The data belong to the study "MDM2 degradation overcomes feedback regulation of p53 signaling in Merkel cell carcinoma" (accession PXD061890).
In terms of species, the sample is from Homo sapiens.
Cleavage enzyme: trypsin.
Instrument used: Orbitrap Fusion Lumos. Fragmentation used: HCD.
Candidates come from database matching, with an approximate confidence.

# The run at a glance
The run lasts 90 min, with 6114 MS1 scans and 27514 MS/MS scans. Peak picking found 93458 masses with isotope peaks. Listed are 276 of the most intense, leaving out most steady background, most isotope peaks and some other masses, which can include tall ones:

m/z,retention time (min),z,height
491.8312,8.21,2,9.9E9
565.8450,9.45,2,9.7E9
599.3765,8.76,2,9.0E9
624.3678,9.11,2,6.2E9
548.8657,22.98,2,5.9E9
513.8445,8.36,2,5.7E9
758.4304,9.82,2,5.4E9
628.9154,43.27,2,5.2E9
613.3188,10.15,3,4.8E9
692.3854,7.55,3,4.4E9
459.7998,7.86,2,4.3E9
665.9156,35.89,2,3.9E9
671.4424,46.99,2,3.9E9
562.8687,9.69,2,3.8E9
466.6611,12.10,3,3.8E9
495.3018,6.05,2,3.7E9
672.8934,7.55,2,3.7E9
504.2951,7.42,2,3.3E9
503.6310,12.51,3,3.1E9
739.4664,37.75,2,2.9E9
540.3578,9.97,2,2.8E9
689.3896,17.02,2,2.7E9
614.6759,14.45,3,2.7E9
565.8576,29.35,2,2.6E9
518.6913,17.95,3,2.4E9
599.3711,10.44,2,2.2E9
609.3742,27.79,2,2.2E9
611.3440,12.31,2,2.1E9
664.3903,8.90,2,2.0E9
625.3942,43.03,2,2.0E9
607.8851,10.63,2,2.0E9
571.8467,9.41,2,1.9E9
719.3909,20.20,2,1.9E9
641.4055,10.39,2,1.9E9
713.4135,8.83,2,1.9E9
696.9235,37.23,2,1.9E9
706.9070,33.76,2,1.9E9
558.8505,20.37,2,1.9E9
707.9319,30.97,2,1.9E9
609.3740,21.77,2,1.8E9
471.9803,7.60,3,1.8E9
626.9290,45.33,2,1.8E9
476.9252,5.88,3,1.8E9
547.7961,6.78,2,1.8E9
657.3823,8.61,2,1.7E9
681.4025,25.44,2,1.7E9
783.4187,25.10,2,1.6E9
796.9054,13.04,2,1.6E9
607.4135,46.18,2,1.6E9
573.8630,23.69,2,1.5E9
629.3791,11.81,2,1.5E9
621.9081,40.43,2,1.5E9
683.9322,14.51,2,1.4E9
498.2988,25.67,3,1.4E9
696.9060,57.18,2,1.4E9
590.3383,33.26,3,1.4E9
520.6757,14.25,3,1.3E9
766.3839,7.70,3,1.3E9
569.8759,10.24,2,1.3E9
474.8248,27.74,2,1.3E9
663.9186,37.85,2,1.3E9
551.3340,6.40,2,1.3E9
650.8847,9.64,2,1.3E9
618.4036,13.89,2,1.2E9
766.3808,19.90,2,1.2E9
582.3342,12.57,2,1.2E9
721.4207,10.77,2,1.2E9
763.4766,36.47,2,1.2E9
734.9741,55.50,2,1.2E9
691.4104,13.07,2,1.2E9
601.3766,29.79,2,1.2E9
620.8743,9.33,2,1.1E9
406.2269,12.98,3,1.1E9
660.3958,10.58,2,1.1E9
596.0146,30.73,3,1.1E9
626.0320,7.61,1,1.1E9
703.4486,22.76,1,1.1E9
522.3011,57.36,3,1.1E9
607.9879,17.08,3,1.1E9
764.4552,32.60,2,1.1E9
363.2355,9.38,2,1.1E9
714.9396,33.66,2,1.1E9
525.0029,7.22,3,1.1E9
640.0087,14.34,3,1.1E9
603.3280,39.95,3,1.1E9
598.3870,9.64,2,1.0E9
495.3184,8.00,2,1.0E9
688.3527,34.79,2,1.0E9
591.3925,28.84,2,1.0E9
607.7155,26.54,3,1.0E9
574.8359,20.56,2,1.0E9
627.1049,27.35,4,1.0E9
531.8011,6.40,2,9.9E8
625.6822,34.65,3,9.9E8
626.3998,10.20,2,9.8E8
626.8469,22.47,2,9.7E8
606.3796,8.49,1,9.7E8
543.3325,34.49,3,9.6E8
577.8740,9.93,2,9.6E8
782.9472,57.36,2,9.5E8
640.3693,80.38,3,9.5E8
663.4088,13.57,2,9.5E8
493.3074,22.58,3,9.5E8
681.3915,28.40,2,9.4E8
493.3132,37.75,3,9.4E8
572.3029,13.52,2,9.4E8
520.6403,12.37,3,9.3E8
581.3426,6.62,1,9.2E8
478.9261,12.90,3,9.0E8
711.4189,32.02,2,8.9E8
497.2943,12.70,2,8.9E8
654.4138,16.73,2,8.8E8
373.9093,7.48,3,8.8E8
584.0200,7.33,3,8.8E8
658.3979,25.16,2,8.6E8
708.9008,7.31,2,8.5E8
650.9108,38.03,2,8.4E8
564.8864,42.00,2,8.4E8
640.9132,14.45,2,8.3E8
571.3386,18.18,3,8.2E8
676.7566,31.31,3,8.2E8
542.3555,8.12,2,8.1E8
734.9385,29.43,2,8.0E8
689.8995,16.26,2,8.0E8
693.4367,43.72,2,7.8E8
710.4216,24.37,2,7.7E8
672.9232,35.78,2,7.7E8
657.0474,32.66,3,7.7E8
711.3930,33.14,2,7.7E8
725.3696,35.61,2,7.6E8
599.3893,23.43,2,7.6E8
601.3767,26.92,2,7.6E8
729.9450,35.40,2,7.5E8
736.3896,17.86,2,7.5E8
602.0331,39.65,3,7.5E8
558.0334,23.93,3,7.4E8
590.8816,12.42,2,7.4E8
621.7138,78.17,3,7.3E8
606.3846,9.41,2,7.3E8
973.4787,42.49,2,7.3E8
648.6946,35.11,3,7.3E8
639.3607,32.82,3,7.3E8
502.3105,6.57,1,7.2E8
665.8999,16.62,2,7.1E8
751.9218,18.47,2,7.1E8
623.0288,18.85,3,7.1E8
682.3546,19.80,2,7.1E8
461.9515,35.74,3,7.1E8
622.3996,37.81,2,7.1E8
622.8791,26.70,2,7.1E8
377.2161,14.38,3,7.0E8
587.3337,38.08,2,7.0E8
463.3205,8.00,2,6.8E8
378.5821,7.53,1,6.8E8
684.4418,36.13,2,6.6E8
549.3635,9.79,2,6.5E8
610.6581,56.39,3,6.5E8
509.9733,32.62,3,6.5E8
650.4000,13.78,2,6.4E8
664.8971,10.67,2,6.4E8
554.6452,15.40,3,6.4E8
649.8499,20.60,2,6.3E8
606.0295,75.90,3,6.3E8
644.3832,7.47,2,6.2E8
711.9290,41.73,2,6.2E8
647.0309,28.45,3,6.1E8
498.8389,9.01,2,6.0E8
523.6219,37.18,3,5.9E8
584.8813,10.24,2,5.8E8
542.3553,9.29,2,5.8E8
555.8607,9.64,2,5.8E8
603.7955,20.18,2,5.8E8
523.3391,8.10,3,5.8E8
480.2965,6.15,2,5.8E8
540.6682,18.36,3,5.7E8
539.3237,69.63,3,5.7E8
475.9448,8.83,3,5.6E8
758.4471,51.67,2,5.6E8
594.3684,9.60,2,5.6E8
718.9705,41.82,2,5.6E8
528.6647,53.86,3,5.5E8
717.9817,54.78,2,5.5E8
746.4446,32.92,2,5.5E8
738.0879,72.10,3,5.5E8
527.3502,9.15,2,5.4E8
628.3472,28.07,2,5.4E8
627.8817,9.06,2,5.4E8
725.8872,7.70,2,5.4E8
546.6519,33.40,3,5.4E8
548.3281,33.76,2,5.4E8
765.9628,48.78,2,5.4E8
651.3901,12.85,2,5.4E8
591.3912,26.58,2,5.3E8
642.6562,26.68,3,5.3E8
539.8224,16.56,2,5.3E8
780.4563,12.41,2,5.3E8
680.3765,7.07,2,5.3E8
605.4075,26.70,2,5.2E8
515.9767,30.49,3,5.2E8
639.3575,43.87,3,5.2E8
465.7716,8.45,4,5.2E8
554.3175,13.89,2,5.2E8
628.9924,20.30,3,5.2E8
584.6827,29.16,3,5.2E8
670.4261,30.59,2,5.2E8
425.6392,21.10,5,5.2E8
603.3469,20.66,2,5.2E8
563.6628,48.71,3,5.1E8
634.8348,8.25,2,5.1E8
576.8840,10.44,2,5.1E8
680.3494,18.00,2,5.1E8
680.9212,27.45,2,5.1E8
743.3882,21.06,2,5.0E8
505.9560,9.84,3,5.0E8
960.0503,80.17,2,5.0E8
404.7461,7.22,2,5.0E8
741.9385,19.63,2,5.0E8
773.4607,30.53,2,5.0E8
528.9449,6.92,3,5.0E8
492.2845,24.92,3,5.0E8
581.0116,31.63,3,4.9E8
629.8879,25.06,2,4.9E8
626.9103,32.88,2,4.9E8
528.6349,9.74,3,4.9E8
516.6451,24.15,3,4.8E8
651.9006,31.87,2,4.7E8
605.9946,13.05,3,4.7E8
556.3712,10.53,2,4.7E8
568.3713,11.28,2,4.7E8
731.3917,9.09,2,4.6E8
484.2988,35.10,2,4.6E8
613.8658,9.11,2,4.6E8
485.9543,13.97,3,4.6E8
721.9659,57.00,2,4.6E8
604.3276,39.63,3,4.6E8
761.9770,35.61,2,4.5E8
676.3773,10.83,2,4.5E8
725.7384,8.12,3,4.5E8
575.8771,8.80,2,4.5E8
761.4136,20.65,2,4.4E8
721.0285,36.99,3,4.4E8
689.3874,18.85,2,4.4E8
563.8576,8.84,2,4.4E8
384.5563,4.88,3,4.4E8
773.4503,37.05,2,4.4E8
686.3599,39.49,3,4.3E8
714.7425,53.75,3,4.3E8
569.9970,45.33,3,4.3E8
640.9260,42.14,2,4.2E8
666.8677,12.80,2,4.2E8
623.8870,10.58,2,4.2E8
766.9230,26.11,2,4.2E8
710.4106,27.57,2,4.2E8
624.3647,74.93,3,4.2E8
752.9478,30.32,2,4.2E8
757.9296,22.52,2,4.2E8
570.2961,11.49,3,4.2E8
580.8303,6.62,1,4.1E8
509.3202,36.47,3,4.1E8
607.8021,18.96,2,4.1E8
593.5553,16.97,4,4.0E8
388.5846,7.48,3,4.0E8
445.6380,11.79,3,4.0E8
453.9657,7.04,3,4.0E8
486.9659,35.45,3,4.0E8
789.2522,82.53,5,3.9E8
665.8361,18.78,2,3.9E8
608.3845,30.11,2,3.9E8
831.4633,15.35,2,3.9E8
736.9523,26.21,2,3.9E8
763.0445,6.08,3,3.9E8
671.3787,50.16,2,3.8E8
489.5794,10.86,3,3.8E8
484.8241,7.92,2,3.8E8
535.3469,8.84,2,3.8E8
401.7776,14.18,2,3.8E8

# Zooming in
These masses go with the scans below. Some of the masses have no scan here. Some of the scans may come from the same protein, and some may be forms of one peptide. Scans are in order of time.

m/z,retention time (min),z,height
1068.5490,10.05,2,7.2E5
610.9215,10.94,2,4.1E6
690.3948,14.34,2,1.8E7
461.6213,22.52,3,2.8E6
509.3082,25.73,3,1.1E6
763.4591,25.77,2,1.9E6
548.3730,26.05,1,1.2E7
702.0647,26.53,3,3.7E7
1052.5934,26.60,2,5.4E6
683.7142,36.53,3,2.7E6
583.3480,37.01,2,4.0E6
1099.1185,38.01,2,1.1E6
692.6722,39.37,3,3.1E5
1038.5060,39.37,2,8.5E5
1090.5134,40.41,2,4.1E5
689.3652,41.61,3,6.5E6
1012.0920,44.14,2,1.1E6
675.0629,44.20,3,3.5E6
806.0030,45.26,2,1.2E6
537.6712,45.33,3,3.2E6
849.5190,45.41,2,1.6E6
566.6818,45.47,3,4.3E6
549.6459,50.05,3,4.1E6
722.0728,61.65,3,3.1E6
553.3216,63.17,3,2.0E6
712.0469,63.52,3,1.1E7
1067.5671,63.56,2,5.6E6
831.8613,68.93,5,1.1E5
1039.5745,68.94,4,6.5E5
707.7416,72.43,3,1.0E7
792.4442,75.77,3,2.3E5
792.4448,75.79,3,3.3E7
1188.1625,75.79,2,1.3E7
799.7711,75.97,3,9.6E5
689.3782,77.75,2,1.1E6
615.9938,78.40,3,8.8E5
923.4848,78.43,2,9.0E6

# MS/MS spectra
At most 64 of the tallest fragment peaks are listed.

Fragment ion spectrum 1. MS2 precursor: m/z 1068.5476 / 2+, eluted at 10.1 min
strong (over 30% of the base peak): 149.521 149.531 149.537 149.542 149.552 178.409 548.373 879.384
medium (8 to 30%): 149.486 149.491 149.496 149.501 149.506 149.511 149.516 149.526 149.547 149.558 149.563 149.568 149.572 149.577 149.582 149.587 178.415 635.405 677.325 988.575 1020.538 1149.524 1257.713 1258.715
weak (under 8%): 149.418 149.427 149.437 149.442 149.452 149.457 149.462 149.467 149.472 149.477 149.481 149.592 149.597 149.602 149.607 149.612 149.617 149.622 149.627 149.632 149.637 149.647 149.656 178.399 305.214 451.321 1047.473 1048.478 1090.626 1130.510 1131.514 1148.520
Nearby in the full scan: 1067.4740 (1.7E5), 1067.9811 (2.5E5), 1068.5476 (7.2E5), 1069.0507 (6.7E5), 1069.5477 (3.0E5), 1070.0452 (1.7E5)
Interpreted peaks:
m/z 305.214: cleaved tag
m/z 451.321: y(1)
m/z 548.373: y(2)
m/z 635.405: y(3)
m/z 677.325: b(3)
m/z 879.384: b(5)
m/z 988.575: y(7)
m/z 1047.473: b(7)
m/z 1048.478: b(7) 13C
m/z 1130.510: b(8)-H2O
m/z 1131.514: b(8)-H2O 13C
m/z 1148.520: b(8)
m/z 1149.524: b(8) 13C
m/z 1257.713: y(10)
Top hit: (tmtpro)-PC(cam)DSDPATPGAQSPK(tmtpro)
Match probability: 99%
Source protein: PHD finger protein 10 (PHF10, Q8WUB8)

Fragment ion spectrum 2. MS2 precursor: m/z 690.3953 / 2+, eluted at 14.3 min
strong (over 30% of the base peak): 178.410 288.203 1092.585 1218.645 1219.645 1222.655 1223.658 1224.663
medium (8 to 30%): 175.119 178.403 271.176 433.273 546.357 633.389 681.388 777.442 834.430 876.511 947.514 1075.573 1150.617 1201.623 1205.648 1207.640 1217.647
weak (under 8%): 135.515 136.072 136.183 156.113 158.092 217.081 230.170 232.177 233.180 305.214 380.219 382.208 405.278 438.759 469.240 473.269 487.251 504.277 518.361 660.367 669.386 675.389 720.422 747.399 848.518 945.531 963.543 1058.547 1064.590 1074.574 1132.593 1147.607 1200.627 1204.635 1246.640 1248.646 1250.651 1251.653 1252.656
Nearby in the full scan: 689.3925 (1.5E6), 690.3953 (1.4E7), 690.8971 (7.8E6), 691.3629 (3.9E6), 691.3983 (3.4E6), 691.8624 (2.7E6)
Interpreted peaks:
m/z 158.092: y(1)-NH3
m/z 175.119: y(1)
m/z 271.176: y(2)-NH3
m/z 288.203: y(2)
m/z 305.214: cleaved tag
m/z 405.278: a(1)
m/z 433.273: b(1)
m/z 487.251: y(4)-NH3
m/z 504.277: y(4)
m/z 518.361: a(2)
m/z 546.357: b(2)
m/z 633.389: b(3)
m/z 660.367: y(6)
m/z 681.388: precursor-H2O 2+
m/z 720.422: b(4)
m/z 747.399: y(7)
m/z 777.442: b(5)
m/z 834.430: y(8)
m/z 848.518: a(6)
m/z 876.511: b(6)
m/z 945.531: b(7)-H2O
m/z 947.514: y(9)
m/z 963.543: b(7)
m/z 1064.590: a(8)
m/z 1074.574: b(8)-H2O
m/z 1092.585: b(8)
Top hit: (tmtpro)-QLSSGVSEIR
Match probability: 99%
Source protein: Heat shock protein beta-1 (HSPB1, P04792)

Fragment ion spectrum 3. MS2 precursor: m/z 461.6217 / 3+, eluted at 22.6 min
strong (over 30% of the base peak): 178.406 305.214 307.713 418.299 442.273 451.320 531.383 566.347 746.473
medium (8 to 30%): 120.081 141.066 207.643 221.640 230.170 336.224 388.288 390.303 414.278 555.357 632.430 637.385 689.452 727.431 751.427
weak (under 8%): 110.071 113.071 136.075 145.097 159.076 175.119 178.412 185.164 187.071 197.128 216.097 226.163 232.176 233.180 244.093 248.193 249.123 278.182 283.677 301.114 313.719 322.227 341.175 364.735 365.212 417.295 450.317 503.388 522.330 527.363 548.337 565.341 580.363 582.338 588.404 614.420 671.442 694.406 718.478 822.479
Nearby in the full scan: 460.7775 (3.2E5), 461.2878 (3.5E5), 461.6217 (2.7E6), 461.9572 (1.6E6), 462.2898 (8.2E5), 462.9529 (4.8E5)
Interpreted peaks:
m/z 141.066: int(TG-H2O)
m/z 159.076: int(TG)
m/z 187.071: int(AD)
m/z 216.097: int(TGG)
m/z 226.163: y(1) 2+
m/z 244.093: int(GAD)
m/z 283.677: y(2) 2+
m/z 301.114: int(GGAD)
m/z 305.214: cleaved tag
m/z 390.303: a(1)
m/z 418.299: b(1)
m/z 451.320: y(1)
m/z 503.388: a(2)
m/z 531.383: b(2)
m/z 548.337: y(2)-H2O
m/z 566.347: y(2)
m/z 614.420: b(3)-H2O
m/z 632.430: b(3)
m/z 637.385: y(3)
m/z 671.442: b(4)-H2O
m/z 689.452: b(4)
m/z 694.406: y(4)
m/z 718.478: a(5)
m/z 746.473: b(5)
m/z 751.427: y(5)
Top hit: (tmtpro)-ILTGGADK(tmtpro)
Match probability: 99%
Source protein: Pre-mRNA-processing factor 19 (PRPF19, Q9UMS4)

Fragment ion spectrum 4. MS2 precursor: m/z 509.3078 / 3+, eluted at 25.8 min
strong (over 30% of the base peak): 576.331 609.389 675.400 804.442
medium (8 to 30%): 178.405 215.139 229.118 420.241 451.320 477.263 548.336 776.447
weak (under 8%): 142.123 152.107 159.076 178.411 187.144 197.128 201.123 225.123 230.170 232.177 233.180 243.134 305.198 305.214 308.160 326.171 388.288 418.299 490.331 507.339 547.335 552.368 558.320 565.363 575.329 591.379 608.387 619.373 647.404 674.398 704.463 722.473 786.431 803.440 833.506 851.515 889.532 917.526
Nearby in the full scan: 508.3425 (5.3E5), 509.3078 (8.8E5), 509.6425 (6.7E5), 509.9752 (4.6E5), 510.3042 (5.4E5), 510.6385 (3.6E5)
Interpreted peaks:
m/z 159.076: int(TG)
m/z 187.144: int(IT-CO)
m/z 197.128: int(IT-H2O)
m/z 201.123: int(VE-CO)
m/z 215.139: int(IT)
m/z 225.123: int(EI-H2O)
m/z 229.118: int(VE)
m/z 243.134: int(EI)
m/z 305.198: y(3) 2+
m/z 305.214: cleaved tag
m/z 420.241: b(1)
m/z 451.320: y(1)
m/z 477.263: b(2)
m/z 490.331: y(2)-H2O
m/z 548.336: a(3)
m/z 558.320: b(3)-H2O
m/z 576.331: b(3)
m/z 591.379: y(3)-H2O
m/z 609.389: y(3)
m/z 647.404: a(4)
m/z 675.400: b(4)
m/z 704.463: y(4)-H2O
m/z 722.473: y(4)
m/z 776.447: a(5)
m/z 786.431: b(5)-H2O
m/z 804.442: b(5)
m/z 833.506: y(5)-H2O
m/z 851.515: y(5)
m/z 889.532: a(6)
m/z 917.526: b(6)
Top hit: (tmtpro)-DGVVEITGK(tmtpro)
Match probability: 99%
Source protein: Heat shock protein beta-1 (HSPB1, P04792)

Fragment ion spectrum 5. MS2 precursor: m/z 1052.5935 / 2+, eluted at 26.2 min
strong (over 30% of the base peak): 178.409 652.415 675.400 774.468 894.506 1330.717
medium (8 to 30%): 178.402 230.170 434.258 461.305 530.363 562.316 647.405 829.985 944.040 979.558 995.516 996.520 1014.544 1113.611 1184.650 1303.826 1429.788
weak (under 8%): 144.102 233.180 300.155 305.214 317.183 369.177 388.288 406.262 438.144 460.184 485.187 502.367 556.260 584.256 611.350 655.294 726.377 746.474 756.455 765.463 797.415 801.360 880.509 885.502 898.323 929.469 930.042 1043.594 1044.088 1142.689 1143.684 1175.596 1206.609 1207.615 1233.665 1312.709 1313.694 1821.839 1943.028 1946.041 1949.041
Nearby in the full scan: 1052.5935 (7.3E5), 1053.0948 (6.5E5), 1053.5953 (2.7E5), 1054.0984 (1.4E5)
Interpreted peaks:
m/z 300.155: y(3)-NH3
m/z 305.214: cleaved tag
m/z 317.183: y(3)
m/z 406.262: a(1)
m/z 434.258: b(1)
m/z 485.187: int(PEEE)
m/z 502.367: int(PK(tmtpro)-CO)
m/z 530.363: int(PK(tmtpro))
m/z 562.316: b(2)
m/z 584.256: int(PEEEV)
m/z 647.405: a(3)
m/z 652.415: b(6) 2+
m/z 655.294: int(PEEEVA)
m/z 675.400: b(3)
m/z 746.474: a(4)
m/z 756.455: b(4)-H2O
m/z 765.463: b(8) 2+
m/z 774.468: b(4)
m/z 801.360: y(7)
m/z 829.985: b(9) 2+
m/z 885.502: b(10)-H2O 2+
m/z 894.506: b(10) 2+
m/z 944.040: b(11) 2+
m/z 979.558: b(12) 2+
m/z 1014.544: int(PK(tmtpro)PEEE)
m/z 1043.594: precursor-H2O 2+
m/z 1044.088: precursor-NH3 2+
m/z 1233.665: y(8)
m/z 1303.826: b(6)
m/z 1312.709: y(9)-H2O
m/z 1313.694: y(9)-NH3
m/z 1330.717: y(9)
m/z 1429.788: y(10)
Top hit: (tmtpro)-EQIVPK(tmtpro)PEEEVAQ
Match probability: 99%
Source protein: Large ribosomal subunit protein uL22 (RPL17, P18621)

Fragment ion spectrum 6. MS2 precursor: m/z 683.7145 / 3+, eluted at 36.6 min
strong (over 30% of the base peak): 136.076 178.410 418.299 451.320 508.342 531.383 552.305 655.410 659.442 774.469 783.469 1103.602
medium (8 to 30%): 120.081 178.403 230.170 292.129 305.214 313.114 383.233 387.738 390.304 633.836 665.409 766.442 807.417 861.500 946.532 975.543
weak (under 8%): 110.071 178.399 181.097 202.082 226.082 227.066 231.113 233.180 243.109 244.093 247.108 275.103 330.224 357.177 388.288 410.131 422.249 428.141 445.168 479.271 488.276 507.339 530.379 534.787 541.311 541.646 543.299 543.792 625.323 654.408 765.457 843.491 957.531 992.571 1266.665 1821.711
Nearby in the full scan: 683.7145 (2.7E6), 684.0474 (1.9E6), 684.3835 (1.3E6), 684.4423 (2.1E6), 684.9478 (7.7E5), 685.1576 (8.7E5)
Interpreted peaks:
m/z 120.081: imm. F
m/z 136.076: imm. Y
m/z 202.082: int(SN)
m/z 243.109: int(NQ)
m/z 244.093: int(QD)
m/z 292.129: int(QY)
m/z 305.214: cleaved tag
m/z 357.177: int(IQD)
m/z 390.304: a(1)
m/z 418.299: b(1)
m/z 445.168: int(QDSN)
m/z 451.320: y(1)
m/z 508.342: y(2)
m/z 531.383: b(2)
m/z 655.410: y(3)
m/z 659.442: b(3)
m/z 765.457: y(4)-H2O
m/z 766.442: y(4)-NH3
m/z 774.469: b(4)
m/z 783.469: y(4)
m/z 807.417: y(11)-H2O 2+
m/z 843.491: b(5)-H2O
m/z 861.500: b(5)
m/z 946.532: y(5)
m/z 957.531: b(6)-H2O
m/z 975.543: b(6)
m/z 1103.602: b(7)
m/z 1266.665: b(8)
Top hit: (tmtpro)-LIQDSNQYQFGK(tmtpro)
Match probability: 99%
Source protein: Unconventional myosin-Vc (MYO5C, Q9NQX4)

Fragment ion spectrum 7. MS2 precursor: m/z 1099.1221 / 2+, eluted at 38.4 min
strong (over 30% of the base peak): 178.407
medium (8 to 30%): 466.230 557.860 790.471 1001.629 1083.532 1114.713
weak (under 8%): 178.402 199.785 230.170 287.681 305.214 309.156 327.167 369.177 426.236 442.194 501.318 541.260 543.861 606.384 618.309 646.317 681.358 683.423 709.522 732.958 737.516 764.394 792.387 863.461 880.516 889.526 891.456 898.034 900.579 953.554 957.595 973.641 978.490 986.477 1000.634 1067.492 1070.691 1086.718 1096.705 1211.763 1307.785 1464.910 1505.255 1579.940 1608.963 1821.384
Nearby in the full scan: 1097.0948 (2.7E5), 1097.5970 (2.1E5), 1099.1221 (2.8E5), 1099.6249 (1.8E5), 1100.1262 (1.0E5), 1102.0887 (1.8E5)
Interpreted peaks:
m/z 305.214: cleaved tag
m/z 309.156: int(PTQ-H2O)
m/z 327.167: int(PTQ)
m/z 369.177: int(PGVD)
m/z 426.236: int(PTQV)
m/z 442.194: int(DPTQ)
m/z 466.230: int(PPGVD)
m/z 618.309: y(6)
m/z 683.423: b(7) 2+
m/z 709.522: a(1)
m/z 732.958: b(8) 2+
m/z 737.516: b(1)
m/z 790.471: b(9) 2+
m/z 880.516: b(11)-H2O 2+
m/z 889.526: b(11) 2+
m/z 900.579: b(2)
m/z 953.554: b(12) 2+
m/z 973.641: a(3)
m/z 986.477: y(10)
m/z 1001.629: b(3)
m/z 1083.532: y(11)
m/z 1086.718: a(4)
m/z 1096.705: b(4)-H2O
m/z 1114.713: b(4)
m/z 1211.763: b(5)
m/z 1464.910: b(8)
m/z 1579.940: b(9)
Top hit: (tmtpro)-K(tmtpro)YTLPPGVDPTQVSS
Match probability: 99%
Source protein: Heat shock protein beta-1 (HSPB1, P04792)

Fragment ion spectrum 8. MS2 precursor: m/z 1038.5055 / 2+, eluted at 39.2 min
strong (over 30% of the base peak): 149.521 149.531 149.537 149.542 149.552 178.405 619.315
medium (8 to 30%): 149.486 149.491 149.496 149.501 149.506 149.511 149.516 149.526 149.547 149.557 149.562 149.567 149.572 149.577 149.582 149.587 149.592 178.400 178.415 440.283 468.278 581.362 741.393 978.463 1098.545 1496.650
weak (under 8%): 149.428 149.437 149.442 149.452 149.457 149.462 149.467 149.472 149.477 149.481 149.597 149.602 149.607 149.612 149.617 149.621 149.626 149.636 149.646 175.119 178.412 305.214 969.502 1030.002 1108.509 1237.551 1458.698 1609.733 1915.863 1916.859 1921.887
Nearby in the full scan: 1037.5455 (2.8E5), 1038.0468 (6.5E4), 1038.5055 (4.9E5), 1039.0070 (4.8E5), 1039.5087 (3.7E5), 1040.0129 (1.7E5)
Interpreted peaks:
m/z 175.119: y(1)
m/z 305.214: cleaved tag
m/z 440.283: a(1)
m/z 468.278: b(1)
m/z 581.362: b(2)
m/z 619.315: y(6)
m/z 741.393: b(3)
m/z 969.502: b(5)
m/z 978.463: y(9)
m/z 1098.545: b(6)
Top hit: (tmtpro)-YIC(cam)VEEPFDGTNTAR
Match probability: 99%
Source protein: Poly(A) RNA polymerase GLD2 (TENT2, Q6PIY7)

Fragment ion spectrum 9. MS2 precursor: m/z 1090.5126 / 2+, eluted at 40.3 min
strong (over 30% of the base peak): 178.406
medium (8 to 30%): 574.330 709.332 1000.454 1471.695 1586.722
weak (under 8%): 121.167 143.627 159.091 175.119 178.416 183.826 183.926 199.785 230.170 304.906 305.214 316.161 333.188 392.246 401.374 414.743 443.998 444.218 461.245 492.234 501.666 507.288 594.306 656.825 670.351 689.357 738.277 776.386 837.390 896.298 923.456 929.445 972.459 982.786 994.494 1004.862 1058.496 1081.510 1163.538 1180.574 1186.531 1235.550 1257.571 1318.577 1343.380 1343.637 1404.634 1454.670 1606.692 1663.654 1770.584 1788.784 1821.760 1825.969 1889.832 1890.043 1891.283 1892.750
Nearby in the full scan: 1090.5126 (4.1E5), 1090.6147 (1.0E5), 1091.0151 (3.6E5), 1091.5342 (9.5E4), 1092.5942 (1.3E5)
Interpreted peaks:
m/z 159.091: imm. W
m/z 175.119: y(1)
m/z 305.214: cleaved tag
m/z 316.161: y(3)-NH3
m/z 333.188: y(3)
m/z 392.246: b(1)
m/z 444.218: y(4)-NH3
m/z 461.245: y(4)
m/z 574.330: y(5)
m/z 594.306: b(3)
m/z 689.357: y(6)
m/z 709.332: b(4)
m/z 776.386: y(7)
m/z 837.390: b(5)
m/z 923.456: y(8)
m/z 972.459: a(6)
m/z 994.494: y(9)
m/z 1000.454: b(6)
m/z 1081.510: precursor-H2O 2+
m/z 1163.538: y(10)-NH3
m/z 1180.574: y(10)
m/z 1186.531: b(7)
m/z 1257.571: b(8)
m/z 1343.637: y(11)
m/z 1404.634: b(9)
m/z 1454.670: y(12)-NH3
m/z 1471.695: y(12)
m/z 1586.722: y(13)
m/z 1606.692: b(11)
m/z 1788.784: y(15)
Top hit: (tmtpro)-SSDDQYWAFSDIQTGR
Match probability: 99%
Source protein: Pre-mRNA-processing factor 19 (PRPF19, Q9UMS4)

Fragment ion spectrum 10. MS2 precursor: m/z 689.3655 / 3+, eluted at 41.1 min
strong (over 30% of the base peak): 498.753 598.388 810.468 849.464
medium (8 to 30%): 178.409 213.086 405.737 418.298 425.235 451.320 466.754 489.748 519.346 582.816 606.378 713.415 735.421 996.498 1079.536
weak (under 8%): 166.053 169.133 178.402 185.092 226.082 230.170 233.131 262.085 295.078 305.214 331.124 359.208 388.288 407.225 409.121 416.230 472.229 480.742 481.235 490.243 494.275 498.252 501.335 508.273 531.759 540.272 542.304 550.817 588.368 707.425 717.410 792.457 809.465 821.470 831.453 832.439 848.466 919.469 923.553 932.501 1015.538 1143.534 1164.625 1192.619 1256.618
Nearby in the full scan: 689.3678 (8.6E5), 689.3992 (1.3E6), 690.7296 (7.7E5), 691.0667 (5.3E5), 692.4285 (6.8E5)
Interpreted peaks:
m/z 185.092: int(PD-CO)
m/z 213.086: int(PD)
m/z 262.085: int(NM(ox))
m/z 295.078: int(M(ox)M(ox))
m/z 305.214: cleaved tag
m/z 331.124: int(SEN)
m/z 405.737: y(4) 2+
m/z 409.121: int(NM(ox)M(ox))
m/z 418.298: b(1)
m/z 451.320: y(1)
m/z 501.335: b(2)-H2O
m/z 519.346: b(2)
m/z 588.368: b(3)-H2O
m/z 598.388: y(2)
m/z 606.378: b(3)
m/z 707.425: a(4)
m/z 713.415: y(3)
m/z 717.410: b(4)-H2O
m/z 735.421: b(4)
m/z 792.457: y(4)-H2O
m/z 810.468: y(4)
m/z 821.470: a(5)
m/z 831.453: b(5)-H2O
m/z 832.439: b(5)-NH3
m/z 849.464: b(5)
m/z 923.553: y(5)
m/z 932.501: b(6)-CH4SO
m/z 996.498: b(6)
m/z 1079.536: b(7)-CH4SO
m/z 1143.534: b(7)
m/z 1192.619: b(8)-CH4SO
m/z 1256.618: b(8)
Top hit: (tmtpro)-LTSENM(ox)M(ox)IPDFK(tmtpro)
Match probability: 99%
Source protein: Unconventional myosin-Vc (MYO5C, Q9NQX4)

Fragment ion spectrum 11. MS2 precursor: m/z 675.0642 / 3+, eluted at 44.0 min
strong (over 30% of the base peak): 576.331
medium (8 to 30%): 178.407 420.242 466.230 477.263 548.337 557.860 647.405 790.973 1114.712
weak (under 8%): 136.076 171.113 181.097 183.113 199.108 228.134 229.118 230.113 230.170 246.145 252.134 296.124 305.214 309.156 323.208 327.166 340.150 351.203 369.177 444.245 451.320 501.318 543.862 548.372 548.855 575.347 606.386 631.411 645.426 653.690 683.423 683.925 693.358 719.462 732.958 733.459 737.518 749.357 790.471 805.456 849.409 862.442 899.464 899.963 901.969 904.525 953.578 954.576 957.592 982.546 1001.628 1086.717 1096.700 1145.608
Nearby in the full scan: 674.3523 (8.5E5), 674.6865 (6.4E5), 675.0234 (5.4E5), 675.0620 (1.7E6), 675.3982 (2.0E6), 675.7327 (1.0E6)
Relative to scan 7, the neutral mass is about 174.06 Da lighter. The peaks in common include that scan's b(1), b(3), b(4), b(7) 2+, b(8) 2+ and b(9) 2+. Moved by the same mass: scan 7's y(6) to 444.245 (y(4) here).
Interpreted peaks:
m/z 136.076: imm. Y
m/z 228.134: y(2)-H2O
m/z 229.118: y(2)-NH3
m/z 246.145: y(2)
m/z 305.214: cleaved tag
m/z 444.245: y(4)
m/z 501.318: b(3) 2+
m/z 548.855: b(4)-H2O 2+
m/z 557.860: b(4) 2+
m/z 606.386: b(5) 2+
m/z 683.423: b(7) 2+
m/z 683.925: b(7) 2+ 13C
m/z 732.958: b(8) 2+
m/z 733.459: b(8) 2+ 13C
m/z 737.518: b(1)
m/z 790.471: b(9) 2+
m/z 790.973: b(9) 2+ 13C
m/z 1001.628: b(3)
m/z 1086.717: a(4)
m/z 1096.700: b(4)-H2O
m/z 1114.712: b(4)
Top hit: (tmtpro)-K(tmtpro)YTLPPGVDPTQV
Match probability: 99%
Source protein: Heat shock protein beta-1 (HSPB1, P04792)

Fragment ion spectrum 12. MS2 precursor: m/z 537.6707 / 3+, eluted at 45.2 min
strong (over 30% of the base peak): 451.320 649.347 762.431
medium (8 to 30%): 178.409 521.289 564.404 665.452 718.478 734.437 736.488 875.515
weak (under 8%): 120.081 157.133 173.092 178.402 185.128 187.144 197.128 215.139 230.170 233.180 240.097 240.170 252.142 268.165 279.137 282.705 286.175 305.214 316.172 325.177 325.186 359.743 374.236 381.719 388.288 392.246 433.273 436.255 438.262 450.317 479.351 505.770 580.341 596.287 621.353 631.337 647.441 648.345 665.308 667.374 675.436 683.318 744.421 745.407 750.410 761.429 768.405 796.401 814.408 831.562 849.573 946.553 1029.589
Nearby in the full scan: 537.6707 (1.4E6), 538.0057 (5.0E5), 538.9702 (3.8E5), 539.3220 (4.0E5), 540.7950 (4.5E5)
Interpreted peaks:
m/z 157.133: int(LA-CO)
m/z 173.092: int(AT)
m/z 185.128: int(LA)
m/z 187.144: int(TL-CO)
m/z 197.128: int(TL-H2O)
m/z 215.139: int(TL)
m/z 268.165: int(LAT-H2O)
m/z 282.705: y(2) 2+
m/z 286.175: int(LAT)
m/z 305.214: cleaved tag
m/z 359.743: y(4)-H2O 2+
m/z 392.246: b(1)
m/z 451.320: y(1)
m/z 521.289: b(2)
m/z 564.404: y(2)
m/z 621.353: a(3)
m/z 631.337: b(3)-H2O
m/z 647.441: y(3)-H2O
m/z 649.347: b(3)
m/z 665.452: y(3)
m/z 718.478: y(4)-H2O
m/z 734.437: a(4)
m/z 736.488: y(4)
m/z 744.421: b(4)-H2O
m/z 745.407: b(4)-NH3
m/z 762.431: b(4)
m/z 831.562: y(5)-H2O
m/z 849.573: y(5)
m/z 875.515: b(5)
m/z 946.553: b(6)
m/z 1029.589: b(7)-H2O
Top hit: (tmtpro)-SEQILATLK(tmtpro)
Match probability: 99%
Source protein: Pre-mRNA-processing factor 19 (PRPF19, Q9UMS4)

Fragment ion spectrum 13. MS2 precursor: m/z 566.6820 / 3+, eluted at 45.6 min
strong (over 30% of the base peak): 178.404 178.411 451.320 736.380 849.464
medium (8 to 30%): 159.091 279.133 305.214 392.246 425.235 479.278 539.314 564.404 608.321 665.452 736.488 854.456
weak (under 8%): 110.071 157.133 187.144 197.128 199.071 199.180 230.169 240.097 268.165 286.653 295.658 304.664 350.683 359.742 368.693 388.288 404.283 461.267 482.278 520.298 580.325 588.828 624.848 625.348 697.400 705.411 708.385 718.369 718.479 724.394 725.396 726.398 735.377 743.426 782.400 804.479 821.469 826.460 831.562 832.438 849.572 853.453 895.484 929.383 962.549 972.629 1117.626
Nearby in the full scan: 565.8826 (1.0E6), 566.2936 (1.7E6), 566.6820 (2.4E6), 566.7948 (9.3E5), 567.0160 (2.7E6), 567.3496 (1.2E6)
Relative to scan 12, the neutral mass is about 87.03 Da heavier. Shared peaks include that scan's b(1), y(1), y(2), y(3), y(4) and y(5). Shifted by that mass: scan 12's b(2) to 608.321 (b(3) here), b(3) to 736.380 (b(4) here), b(4) to 849.464 (b(5) here), b(5) to 962.549 (b(6) here).
Interpreted peaks:
m/z 305.214: cleaved tag
m/z 359.742: y(4)-H2O 2+
m/z 392.246: b(1)
m/z 451.320: y(1)
m/z 461.267: b(2)-H2O
m/z 479.278: b(2)
m/z 564.404: y(2)
m/z 580.325: a(3)
m/z 608.321: b(3)
m/z 665.452: y(3)
m/z 708.385: a(4)
m/z 718.369: b(4)-H2O
m/z 718.479: y(4)-H2O
m/z 736.380: b(4)
m/z 736.488: y(4)
m/z 821.469: a(5)
m/z 831.562: y(5)-H2O
m/z 832.438: b(5)-NH3
m/z 849.464: b(5)
m/z 849.572: y(5)
m/z 962.549: b(6)
Top hit: (tmtpro)-SSEQILATLK(tmtpro)
Match probability: 99%
Source protein: Pre-mRNA-processing factor 19 (PRPF19, Q9UMS4)

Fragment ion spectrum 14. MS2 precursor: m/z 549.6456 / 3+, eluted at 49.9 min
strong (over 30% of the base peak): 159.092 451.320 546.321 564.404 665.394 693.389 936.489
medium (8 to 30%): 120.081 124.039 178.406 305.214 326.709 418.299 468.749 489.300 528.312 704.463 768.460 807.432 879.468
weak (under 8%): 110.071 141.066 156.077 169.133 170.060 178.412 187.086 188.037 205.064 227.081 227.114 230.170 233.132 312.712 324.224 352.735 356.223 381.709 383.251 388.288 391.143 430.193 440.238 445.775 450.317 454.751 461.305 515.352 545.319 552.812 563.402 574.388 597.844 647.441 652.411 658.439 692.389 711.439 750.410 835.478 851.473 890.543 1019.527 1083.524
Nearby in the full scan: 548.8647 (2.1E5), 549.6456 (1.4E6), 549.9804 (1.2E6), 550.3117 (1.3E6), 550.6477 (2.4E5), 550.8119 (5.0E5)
Interpreted peaks:
m/z 120.081: imm. F
m/z 159.092: imm. W
m/z 205.064: int(GM(ox))
m/z 305.214: cleaved tag
m/z 324.224: y(3)-CH4SO 2+
m/z 356.223: y(3) 2+
m/z 391.143: int(WGM(ox))
m/z 451.320: y(1)
m/z 461.305: a(2)
m/z 489.300: b(2)
m/z 528.312: b(3)-H2O
m/z 546.321: b(3)
m/z 564.404: y(2)
m/z 647.441: y(3)-CH4SO
m/z 665.394: a(4)
m/z 693.389: b(4)
m/z 704.463: y(4)-CH4SO
m/z 711.439: y(3)
m/z 768.460: y(4)
m/z 851.473: a(5)
m/z 879.468: b(5)
m/z 890.543: y(5)-CH4SO
m/z 936.489: b(6)
m/z 1019.527: b(7)-CH4SO
m/z 1083.524: b(7)
Top hit: (tmtpro)-PSGFWGM(ox)IK(tmtpro)
Match probability: 99%
Source protein: Golgi pH regulator A (GPR89A, B7ZAQ6)

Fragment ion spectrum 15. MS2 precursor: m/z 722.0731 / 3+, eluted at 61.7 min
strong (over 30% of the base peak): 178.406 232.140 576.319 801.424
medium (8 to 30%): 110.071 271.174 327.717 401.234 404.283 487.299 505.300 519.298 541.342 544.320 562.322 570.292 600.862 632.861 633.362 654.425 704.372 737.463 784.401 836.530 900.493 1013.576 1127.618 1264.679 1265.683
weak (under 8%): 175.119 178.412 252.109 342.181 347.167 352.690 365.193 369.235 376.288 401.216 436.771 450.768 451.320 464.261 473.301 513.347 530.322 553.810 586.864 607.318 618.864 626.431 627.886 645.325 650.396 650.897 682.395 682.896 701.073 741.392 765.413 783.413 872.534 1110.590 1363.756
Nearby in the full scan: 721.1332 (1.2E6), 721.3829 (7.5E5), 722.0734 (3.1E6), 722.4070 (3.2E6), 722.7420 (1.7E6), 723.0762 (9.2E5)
Interpreted peaks:
m/z 110.071: imm. H
m/z 175.119: y(1)
m/z 232.140: y(2)
m/z 252.109: int(HN)
m/z 271.174: b(2) 2+
m/z 327.717: b(3) 2+
m/z 342.181: int(PPF)
m/z 347.167: y(3)
m/z 352.690: y(6) 2+
m/z 365.193: int(HNL)
m/z 376.288: a(1)
m/z 401.216: y(7) 2+
m/z 401.234: b(4) 2+
m/z 404.283: b(1)
m/z 450.768: b(5) 2+
m/z 464.261: int(VHNL)
m/z 513.347: a(2)
m/z 519.298: b(6) 2+
m/z 541.342: b(2)
m/z 570.292: int(PPFLD)
m/z 576.319: b(7) 2+
m/z 607.318: y(5)
m/z 626.431: a(3)
m/z 632.861: b(8) 2+
m/z 633.362: b(8) 2+ 13C
m/z 654.425: b(3)
m/z 682.395: b(9) 2+
m/z 682.896: b(9) 2+ 13C
m/z 704.372: y(6)
m/z 737.463: b(4)-CH4SO
m/z 783.413: y(7)-H2O
m/z 784.401: y(7)-NH3
m/z 801.424: y(7)
m/z 836.530: b(5)-CH4SO
m/z 900.493: y(8)
m/z 1013.576: y(9)
m/z 1110.590: y(10)-NH3
m/z 1127.618: y(10)
m/z 1264.679: y(11)
m/z 1265.683: y(11) 13C
m/z 1363.756: y(12)
Top hit: (tmtpro)-VHLM(ox)VHNLVPPFLDGR
Match probability: 99%
Source protein: Pre-mRNA-splicing factor ATP-dependent RNA helicase PRP16 (DHX38, Q92620)

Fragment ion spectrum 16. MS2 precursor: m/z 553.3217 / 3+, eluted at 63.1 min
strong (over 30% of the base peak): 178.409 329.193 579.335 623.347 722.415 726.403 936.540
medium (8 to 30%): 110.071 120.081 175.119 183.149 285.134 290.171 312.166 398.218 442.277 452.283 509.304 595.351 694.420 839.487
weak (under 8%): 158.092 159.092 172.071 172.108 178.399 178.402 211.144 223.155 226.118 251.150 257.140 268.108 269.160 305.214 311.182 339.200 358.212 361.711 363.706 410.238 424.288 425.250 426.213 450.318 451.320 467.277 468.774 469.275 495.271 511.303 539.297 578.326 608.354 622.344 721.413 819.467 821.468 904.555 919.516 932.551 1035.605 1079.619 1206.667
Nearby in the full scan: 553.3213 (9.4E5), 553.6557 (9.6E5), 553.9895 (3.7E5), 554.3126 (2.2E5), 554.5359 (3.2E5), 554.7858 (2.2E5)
Interpreted peaks:
m/z 110.071: imm. H
m/z 120.081: imm. F
m/z 158.092: y(1)-NH3
m/z 172.071: int(GN)
m/z 175.119: y(1)
m/z 183.149: int(PI-CO)
m/z 211.144: int(PI)
m/z 223.155: int(HI-CO)
m/z 251.150: int(HI)
m/z 257.140: int(FH-CO)
m/z 285.134: int(FH)
m/z 290.171: y(5) 2+
m/z 305.214: cleaved tag
m/z 311.182: y(3)-H2O
m/z 312.166: y(3)-NH3
m/z 329.193: y(3)
m/z 358.212: int(PIF)
m/z 363.706: y(6) 2+
m/z 398.218: int(IFH)
m/z 424.288: a(1)
m/z 425.250: y(4)-NH3
m/z 442.277: y(4)
m/z 452.283: b(1)
m/z 468.774: y(8) 2+
m/z 469.275: y(8) 2+ 13C
m/z 495.271: int(PIFH)
m/z 509.304: b(2)
m/z 511.303: int(IFHI)
m/z 579.335: y(5)
m/z 595.351: a(3)
m/z 608.354: int(PIFHI)
m/z 623.347: b(3)
m/z 694.420: a(4)
m/z 722.415: b(4)
m/z 726.403: y(6)
m/z 819.467: b(5)
m/z 839.487: y(7)
m/z 904.555: a(6)
m/z 919.516: y(8)-NH3
m/z 932.551: b(6)
m/z 936.540: y(8)
m/z 1035.605: y(9)
m/z 1079.619: b(7)
m/z 1206.667: y(11)
Top hit: (tmtpro)-FGNVPIFHIPGR
Match probability: 99%
Source protein: Pre-mRNA-splicing factor ATP-dependent RNA helicase PRP16 (DHX38, Q92620)

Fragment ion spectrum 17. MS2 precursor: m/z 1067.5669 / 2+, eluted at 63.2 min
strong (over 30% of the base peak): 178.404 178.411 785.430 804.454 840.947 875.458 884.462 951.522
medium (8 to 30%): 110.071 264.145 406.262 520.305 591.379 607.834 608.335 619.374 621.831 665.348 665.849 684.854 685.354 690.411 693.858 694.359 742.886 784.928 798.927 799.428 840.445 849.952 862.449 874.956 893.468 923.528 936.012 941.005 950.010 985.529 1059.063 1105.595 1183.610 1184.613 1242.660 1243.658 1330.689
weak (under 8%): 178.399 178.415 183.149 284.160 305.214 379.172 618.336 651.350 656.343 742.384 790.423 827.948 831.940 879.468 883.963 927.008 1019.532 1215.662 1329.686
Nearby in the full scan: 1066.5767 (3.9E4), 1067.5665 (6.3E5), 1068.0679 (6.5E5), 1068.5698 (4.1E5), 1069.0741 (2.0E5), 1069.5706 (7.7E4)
Interpreted peaks:
m/z 110.071: imm. H
m/z 305.214: cleaved tag
m/z 379.172: int(PGHS)
m/z 406.262: b(1)
m/z 520.305: b(2)
m/z 591.379: a(3)
m/z 619.374: b(3)
m/z 621.831: b(9) 2+
m/z 656.343: b(10)-H2O 2+
m/z 665.348: b(10) 2+
m/z 665.849: y(13) 2+
m/z 684.854: b(11)-H2O 2+
m/z 685.354: b(11)-H2O 2+ 13C
m/z 690.411: b(4)
m/z 693.858: b(11) 2+
m/z 742.384: b(12) 2+
m/z 798.927: b(13) 2+
m/z 804.454: b(5)
m/z 840.445: b(14)-H2O 2+
m/z 883.963: b(15)-H2O 2+
m/z 923.528: a(6)
m/z 951.522: b(6)
m/z 1059.063: precursor-NH3 2+
m/z 1105.595: b(8)
m/z 1183.610: y(12)
m/z 1242.660: b(9)
m/z 1329.686: b(10)
m/z 1330.689: y(13)
Top hit: (tmtpro)-TNVANFPGHSGPITSIAF
Match probability: 99%
Source protein: Pre-mRNA-processing factor 19 (PRPF19, Q9UMS4)

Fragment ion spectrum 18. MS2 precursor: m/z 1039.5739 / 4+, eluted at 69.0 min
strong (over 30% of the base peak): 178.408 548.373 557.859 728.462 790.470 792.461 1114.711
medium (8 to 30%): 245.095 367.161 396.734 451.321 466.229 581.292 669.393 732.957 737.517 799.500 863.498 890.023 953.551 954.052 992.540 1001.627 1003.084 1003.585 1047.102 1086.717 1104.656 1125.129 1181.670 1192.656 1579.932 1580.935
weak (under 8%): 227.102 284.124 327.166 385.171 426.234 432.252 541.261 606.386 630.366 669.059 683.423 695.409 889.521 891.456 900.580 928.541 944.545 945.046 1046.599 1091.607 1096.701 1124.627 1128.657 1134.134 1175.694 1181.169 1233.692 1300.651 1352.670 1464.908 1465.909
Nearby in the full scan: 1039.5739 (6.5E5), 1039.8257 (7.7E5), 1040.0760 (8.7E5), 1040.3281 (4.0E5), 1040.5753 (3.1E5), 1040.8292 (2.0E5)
Compared with scan 7, this peptide measures about 1958.04 Da heavier. The peaks in common include that scan's b(4), b(7) 2+, b(8), b(8) 2+, b(9), b(9) 2+, b(11) 2+ and b(12) 2+.
Interpreted peaks:
m/z 227.102: int(PE)
m/z 245.095: int(PM(ox))
m/z 284.124: int(PEG)
m/z 327.166: int(PTQ)
m/z 385.171: int(PEGT)
m/z 396.734: y(4) 2+
m/z 426.234: int(PTQV)
m/z 432.252: y(5) 2+
m/z 451.321: y(1)
m/z 466.229: int(PPGVD)
m/z 548.373: y(2)
m/z 557.859: b(4) 2+
m/z 606.386: b(5) 2+
m/z 683.423: b(7) 2+
m/z 695.409: y(3)
m/z 728.462: y(4)-CH4SO
m/z 732.957: b(8) 2+
m/z 737.517: b(1)
m/z 790.470: b(9) 2+
m/z 792.461: y(4)
m/z 799.500: y(5)-CH4SO
m/z 863.498: y(5)
m/z 889.521: b(11) 2+
m/z 890.023: b(11) 2+ 13C
m/z 900.580: b(2)
m/z 928.541: y(6)-CH4SO
m/z 944.545: b(12)-H2O 2+
m/z 945.046: b(12)-H2O 2+ 13C
m/z 953.551: b(12) 2+
m/z 954.052: b(12) 2+ 13C
m/z 992.540: y(6)
m/z 1001.627: b(3)
m/z 1003.084: b(13) 2+
m/z 1003.585: b(13) 2+ 13C
m/z 1046.599: b(14) 2+
m/z 1047.102: b(14) 2+ 13C
m/z 1086.717: a(4)
m/z 1091.607: y(7)
m/z 1096.701: b(4)-H2O
m/z 1114.711: b(4)
m/z 1124.627: b(16)-H2O 2+
m/z 1125.129: b(16)-NH3 2+
m/z 1128.657: y(8)-CH4SO
m/z 1181.169: b(17)-H2O 2+
m/z 1181.670: b(17)-NH3 2+
m/z 1192.656: y(8)
m/z 1233.692: b(18) 2+
m/z 1464.908: b(8)
m/z 1465.909: b(8) 13C
m/z 1579.932: b(9)
m/z 1580.935: b(9) 13C
Top hit: (tmtpro)-K(tmtpro)YTLPPGVDPTQVSSSLSPEGTLTVEAPM(ox)PK(tmtpro)
Match probability: 99%
Source protein: Heat shock protein beta-1 (HSPB1, P04792)

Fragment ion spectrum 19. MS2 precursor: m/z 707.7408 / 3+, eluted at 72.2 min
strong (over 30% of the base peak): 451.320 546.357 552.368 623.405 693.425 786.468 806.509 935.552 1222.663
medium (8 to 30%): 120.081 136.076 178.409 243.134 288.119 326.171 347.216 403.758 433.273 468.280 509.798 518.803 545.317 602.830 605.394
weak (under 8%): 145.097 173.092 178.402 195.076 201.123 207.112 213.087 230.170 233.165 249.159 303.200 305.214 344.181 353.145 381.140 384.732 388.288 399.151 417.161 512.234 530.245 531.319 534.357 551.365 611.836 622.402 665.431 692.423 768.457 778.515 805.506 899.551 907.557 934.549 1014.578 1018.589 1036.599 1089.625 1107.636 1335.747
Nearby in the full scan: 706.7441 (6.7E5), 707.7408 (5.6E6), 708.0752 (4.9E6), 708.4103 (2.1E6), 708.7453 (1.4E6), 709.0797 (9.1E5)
Interpreted peaks:
m/z 120.081: imm. F
m/z 136.076: imm. Y
m/z 145.097: int(TA-CO)
m/z 173.092: int(TA)
m/z 243.134: int(LE)
m/z 288.119: int(TAD)
m/z 303.200: y(3)-H2O 2+
m/z 305.214: cleaved tag
m/z 326.171: int(LET-H2O)
m/z 344.181: int(LET)
m/z 384.732: y(4)-H2O 2+
m/z 417.161: int(ETAD)
m/z 433.273: b(1)
m/z 451.320: y(1)
m/z 534.357: y(2)-H2O
m/z 546.357: b(2)
m/z 552.368: y(2)
m/z 605.394: y(3)-H2O
m/z 623.405: y(3)
m/z 665.431: a(3)
m/z 693.425: b(3)
m/z 768.457: y(4)-H2O
m/z 778.515: a(4)
m/z 786.468: y(4)
m/z 806.509: b(4)
m/z 899.551: y(5)
m/z 907.557: a(5)
m/z 935.552: b(5)
m/z 1014.578: y(6)
m/z 1018.589: b(6)-H2O
m/z 1036.599: b(6)
m/z 1089.625: b(7)-H2O
m/z 1107.636: b(7)
m/z 1222.663: b(8)
m/z 1335.747: b(9)
Top hit: (tmtpro)-QLFLETADLYATK(tmtpro)
Match probability: 99%
Source protein: Golgi pH regulator A (GPR89A, B7ZAQ6)

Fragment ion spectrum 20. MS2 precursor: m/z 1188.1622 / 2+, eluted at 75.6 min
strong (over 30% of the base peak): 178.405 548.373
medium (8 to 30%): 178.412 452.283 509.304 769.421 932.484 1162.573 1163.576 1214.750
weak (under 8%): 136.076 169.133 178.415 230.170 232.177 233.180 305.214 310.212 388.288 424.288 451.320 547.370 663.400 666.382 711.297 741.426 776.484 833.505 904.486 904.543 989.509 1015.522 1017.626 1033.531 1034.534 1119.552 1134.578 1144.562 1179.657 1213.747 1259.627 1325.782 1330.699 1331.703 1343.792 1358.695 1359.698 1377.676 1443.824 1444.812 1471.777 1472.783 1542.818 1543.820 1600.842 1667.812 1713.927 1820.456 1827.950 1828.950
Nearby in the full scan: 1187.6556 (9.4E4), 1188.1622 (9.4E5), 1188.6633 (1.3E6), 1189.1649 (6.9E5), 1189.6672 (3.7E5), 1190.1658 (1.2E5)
Interpreted peaks:
m/z 136.076: imm. Y
m/z 305.214: cleaved tag
m/z 310.212: int(PVI)
m/z 424.288: a(1)
m/z 451.320: y(1)
m/z 452.283: b(1)
m/z 509.304: b(2)
m/z 548.373: y(2)
m/z 663.400: y(3)
m/z 741.426: a(4)
m/z 769.421: b(4)
m/z 776.484: y(4)
m/z 833.505: y(5)
m/z 904.486: a(5)
m/z 904.543: y(6)
m/z 932.484: b(5)
m/z 1015.522: b(6)-H2O
m/z 1017.626: y(7)
m/z 1033.531: b(6)
m/z 1034.534: b(6) 13C
m/z 1134.578: a(7)
m/z 1144.562: b(7)-H2O
m/z 1162.573: b(7)
m/z 1163.576: b(7) 13C
m/z 1179.657: precursor-NH3 2+
m/z 1213.747: y(9)
m/z 1214.750: y(9) 13C
m/z 1259.627: b(8)
m/z 1330.699: a(9)
m/z 1331.703: a(9) 13C
m/z 1358.695: b(9)
m/z 1471.777: b(10)
m/z 1542.818: b(11)
m/z 1827.950: b(14)
Top hit: (tmtpro)-FGPYYTEPVIAGLDPK(tmtpro)
Match probability: 99%
Source protein: Proteasome subunit beta type-3 (PSMB3, P49720)

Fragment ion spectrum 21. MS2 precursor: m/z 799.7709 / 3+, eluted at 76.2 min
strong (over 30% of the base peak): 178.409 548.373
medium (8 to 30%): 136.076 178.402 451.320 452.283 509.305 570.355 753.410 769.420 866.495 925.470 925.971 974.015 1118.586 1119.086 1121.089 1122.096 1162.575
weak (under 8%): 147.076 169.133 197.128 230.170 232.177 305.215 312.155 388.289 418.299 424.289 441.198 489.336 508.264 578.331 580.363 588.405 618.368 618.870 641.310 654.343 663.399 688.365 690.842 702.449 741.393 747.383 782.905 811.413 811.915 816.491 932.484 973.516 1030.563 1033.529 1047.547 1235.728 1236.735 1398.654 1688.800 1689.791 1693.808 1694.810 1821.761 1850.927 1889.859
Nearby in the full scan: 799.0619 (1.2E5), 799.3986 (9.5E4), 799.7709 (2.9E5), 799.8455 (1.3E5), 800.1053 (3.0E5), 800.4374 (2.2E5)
Interpreted peaks: none
Top hit: no reliable match

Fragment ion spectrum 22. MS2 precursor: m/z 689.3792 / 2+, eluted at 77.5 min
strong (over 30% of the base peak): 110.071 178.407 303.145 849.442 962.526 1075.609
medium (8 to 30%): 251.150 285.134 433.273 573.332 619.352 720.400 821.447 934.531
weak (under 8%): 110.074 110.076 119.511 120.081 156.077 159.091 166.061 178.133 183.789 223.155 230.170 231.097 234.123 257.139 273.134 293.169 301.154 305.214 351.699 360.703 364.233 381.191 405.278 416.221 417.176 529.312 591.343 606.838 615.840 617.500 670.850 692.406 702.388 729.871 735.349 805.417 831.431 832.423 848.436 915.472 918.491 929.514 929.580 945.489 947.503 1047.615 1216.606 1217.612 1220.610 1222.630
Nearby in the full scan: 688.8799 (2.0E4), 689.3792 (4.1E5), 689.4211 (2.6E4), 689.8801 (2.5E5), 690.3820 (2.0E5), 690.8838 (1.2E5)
Interpreted peaks:
m/z 110.071: imm. H
m/z 120.081: imm. F
m/z 159.091: imm. W
m/z 223.155: int(LH-CO)
m/z 231.097: int(TE)
m/z 251.150: int(LH)
m/z 285.134: y(2)-H2O
m/z 303.145: y(2)
m/z 305.214: cleaved tag
m/z 364.233: int(ILH)
m/z 405.278: a(1)
m/z 417.176: int(WTE)
m/z 433.273: b(1)
m/z 529.312: y(4)
m/z 606.838: b(7) 2+
m/z 619.352: b(2)
m/z 692.406: a(3)
m/z 702.388: b(3)-H2O
m/z 720.400: b(3)
m/z 821.447: a(4)
m/z 831.431: b(4)-H2O
m/z 832.423: b(4)-NH3
m/z 849.442: b(4)
m/z 934.531: a(5)
m/z 945.489: y(7)
m/z 962.526: b(5)
m/z 1047.615: a(6)
m/z 1075.609: b(6)
Top hit: (tmtpro)-QWTEILHF
Match probability: 99%
Source protein: Pre-mRNA-processing factor 19 (PRPF19, Q9UMS4)

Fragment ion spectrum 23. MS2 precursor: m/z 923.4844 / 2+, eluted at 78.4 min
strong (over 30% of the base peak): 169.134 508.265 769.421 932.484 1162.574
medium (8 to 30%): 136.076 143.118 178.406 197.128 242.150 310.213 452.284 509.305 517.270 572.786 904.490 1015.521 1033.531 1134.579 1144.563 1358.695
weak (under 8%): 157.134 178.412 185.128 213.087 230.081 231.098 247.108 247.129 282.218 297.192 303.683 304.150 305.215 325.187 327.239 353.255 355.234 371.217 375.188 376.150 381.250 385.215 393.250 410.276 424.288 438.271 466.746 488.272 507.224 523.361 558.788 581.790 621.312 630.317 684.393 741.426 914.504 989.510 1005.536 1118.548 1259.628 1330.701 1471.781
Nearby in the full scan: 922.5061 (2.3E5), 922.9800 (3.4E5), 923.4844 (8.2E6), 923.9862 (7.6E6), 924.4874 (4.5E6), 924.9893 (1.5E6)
Relative to scan 20, this peptide measures about 529.36 Da lighter. Recurring here: that scan's b(2), b(4), b(5), b(6), b(7), b(8), b(9) and b(10). Moved by the same mass: scan 20's y(4) to 247.129 (y(2) here), y(5) to 304.150 (y(3) here), y(6) to 375.188 (y(4) here), y(7) to 488.272 (y(5) here), y(9) to 684.393 (y(7) here).
Interpreted peaks:
m/z 136.076: imm. Y
m/z 157.134: int(IA-CO)
m/z 169.134: int(PV-CO)
m/z 185.128: int(IA)
m/z 197.128: int(PV)
m/z 213.087: int(TE-H2O)
m/z 231.098: int(TE)
m/z 242.150: int(IAG)
m/z 247.129: y(2)
m/z 304.150: y(3)
m/z 305.215: cleaved tag
m/z 310.213: int(PVI)
m/z 355.234: int(IAGL)
m/z 375.188: y(4)
m/z 381.250: int(PVIA)
m/z 424.288: a(1)
m/z 438.271: int(PVIAG)
m/z 452.284: b(1)
m/z 488.272: y(5)
m/z 509.305: b(2)
m/z 684.393: y(7)
m/z 741.426: a(4)
m/z 769.421: b(4)
m/z 904.490: a(5)
m/z 932.484: b(5)
m/z 1005.536: a(6)
m/z 1015.521: b(6)-H2O
m/z 1033.531: b(6)
m/z 1134.579: a(7)
m/z 1144.563: b(7)-H2O
m/z 1162.574: b(7)
m/z 1259.628: b(8)
m/z 1330.701: a(9)
m/z 1358.695: b(9)
m/z 1471.781: b(10)
Top hit: (tmtpro)-FGPYYTEPVIAGLD
Match probability: 99%
Source protein: Proteasome subunit beta type-3 (PSMB3, P49720)

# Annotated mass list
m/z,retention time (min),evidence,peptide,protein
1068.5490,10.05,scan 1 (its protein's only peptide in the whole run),(tmtpro)-PC(cam)DSDPATPGAQSPK(tmtpro),PHF10 (rests on one peptide)
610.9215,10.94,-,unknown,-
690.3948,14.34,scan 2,(tmtpro)-QLSSGVSEIR,HSPB1
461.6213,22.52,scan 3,(tmtpro)-ILTGGADK(tmtpro),PRPF19
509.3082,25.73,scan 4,(tmtpro)-DGVVEITGK(tmtpro),HSPB1
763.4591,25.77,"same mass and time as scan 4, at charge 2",(tmtpro)-DGVVEITGK(tmtpro),HSPB1
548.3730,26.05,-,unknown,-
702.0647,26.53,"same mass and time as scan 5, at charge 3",(tmtpro)-EQIVPK(tmtpro)PEEEVAQ,RPL17
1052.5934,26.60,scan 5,(tmtpro)-EQIVPK(tmtpro)PEEEVAQ,RPL17
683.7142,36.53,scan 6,(tmtpro)-LIQDSNQYQFGK(tmtpro),MYO5C
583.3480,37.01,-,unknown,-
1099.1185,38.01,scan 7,(tmtpro)-K(tmtpro)YTLPPGVDPTQVSS,HSPB1
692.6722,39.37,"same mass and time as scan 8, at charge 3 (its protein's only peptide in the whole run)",(tmtpro)-YIC(cam)VEEPFDGTNTAR,TENT2 (rests on one peptide)
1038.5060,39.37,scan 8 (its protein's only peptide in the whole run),(tmtpro)-YIC(cam)VEEPFDGTNTAR,TENT2 (rests on one peptide)
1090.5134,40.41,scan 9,(tmtpro)-SSDDQYWAFSDIQTGR,PRPF19
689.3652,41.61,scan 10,(tmtpro)-LTSENM(ox)M(ox)IPDFK(tmtpro),MYO5C
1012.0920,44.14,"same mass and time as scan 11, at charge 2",(tmtpro)-K(tmtpro)YTLPPGVDPTQV,HSPB1
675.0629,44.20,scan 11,(tmtpro)-K(tmtpro)YTLPPGVDPTQV,HSPB1
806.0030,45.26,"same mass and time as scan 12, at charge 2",(tmtpro)-SEQILATLK(tmtpro),PRPF19
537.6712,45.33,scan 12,(tmtpro)-SEQILATLK(tmtpro),PRPF19
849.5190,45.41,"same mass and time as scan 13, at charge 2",(tmtpro)-SSEQILATLK(tmtpro),PRPF19
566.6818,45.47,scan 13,(tmtpro)-SSEQILATLK(tmtpro),PRPF19
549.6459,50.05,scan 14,(tmtpro)-PSGFWGM(ox)IK(tmtpro),GPR89A
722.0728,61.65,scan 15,(tmtpro)-VHLM(ox)VHNLVPPFLDGR,DHX38
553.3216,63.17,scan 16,(tmtpro)-FGNVPIFHIPGR,DHX38
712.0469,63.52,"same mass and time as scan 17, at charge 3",(tmtpro)-TNVANFPGHSGPITSIAF,PRPF19
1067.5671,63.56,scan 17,(tmtpro)-TNVANFPGHSGPITSIAF,PRPF19
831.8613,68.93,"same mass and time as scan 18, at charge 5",(tmtpro)-K(tmtpro)YTLPPGVDPTQVSSSLSPEGTLTVEAPM(ox)PK(tmtpro),HSPB1
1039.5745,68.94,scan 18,(tmtpro)-K(tmtpro)YTLPPGVDPTQVSSSLSPEGTLTVEAPM(ox)PK(tmtpro),HSPB1
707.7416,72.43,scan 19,(tmtpro)-QLFLETADLYATK(tmtpro),GPR89A
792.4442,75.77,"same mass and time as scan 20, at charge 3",(tmtpro)-FGPYYTEPVIAGLDPK(tmtpro),PSMB3
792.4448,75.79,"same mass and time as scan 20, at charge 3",(tmtpro)-FGPYYTEPVIAGLDPK(tmtpro),PSMB3
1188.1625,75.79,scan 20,(tmtpro)-FGPYYTEPVIAGLDPK(tmtpro),PSMB3
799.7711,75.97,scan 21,unknown,-
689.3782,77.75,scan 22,(tmtpro)-QWTEILHF,PRPF19
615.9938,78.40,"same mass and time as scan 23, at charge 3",(tmtpro)-FGPYYTEPVIAGLD,PSMB3
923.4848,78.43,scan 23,(tmtpro)-FGPYYTEPVIAGLD,PSMB3

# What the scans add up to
- Scans 2, 4, 7, 11 and 18: 5 peptides of Heat shock protein beta-1 (HSPB1, P04792). These scans cover residues 80-89, 115-123 and 141-171 of its 205 residues.
- Scans 3, 9, 12, 13, 17 and 22: 6 peptides of Pre-mRNA-processing factor 19 (PRPF19, Q9UMS4). These scans cover residues 237-244, 252-261, 324-339, 383-400 and 464-471 of its 504 residues.
- Scans 6 and 10: 2 peptides of Unconventional myosin-Vc (MYO5C, Q9NQX4). These scans cover residues 724-735 and 1204-1215 of its 1742 residues.
- Scans 14 and 19: 2 peptides of Golgi pH regulator A (GPR89A, B7ZAQ6). These scans cover residues 224-232 and 260-272 of its 455 residues.
- Scans 15 and 16: 2 peptides of Pre-mRNA-splicing factor ATP-dependent RNA helicase PRP16 (DHX38, Q92620). These scans cover residues 405-420 and 696-707 of its 1227 residues.
- Scans 20 and 23: 2 peptides of Proteasome subunit beta type-3 (PSMB3, P49720). These scans cover residues 100-115 of its 205 residues.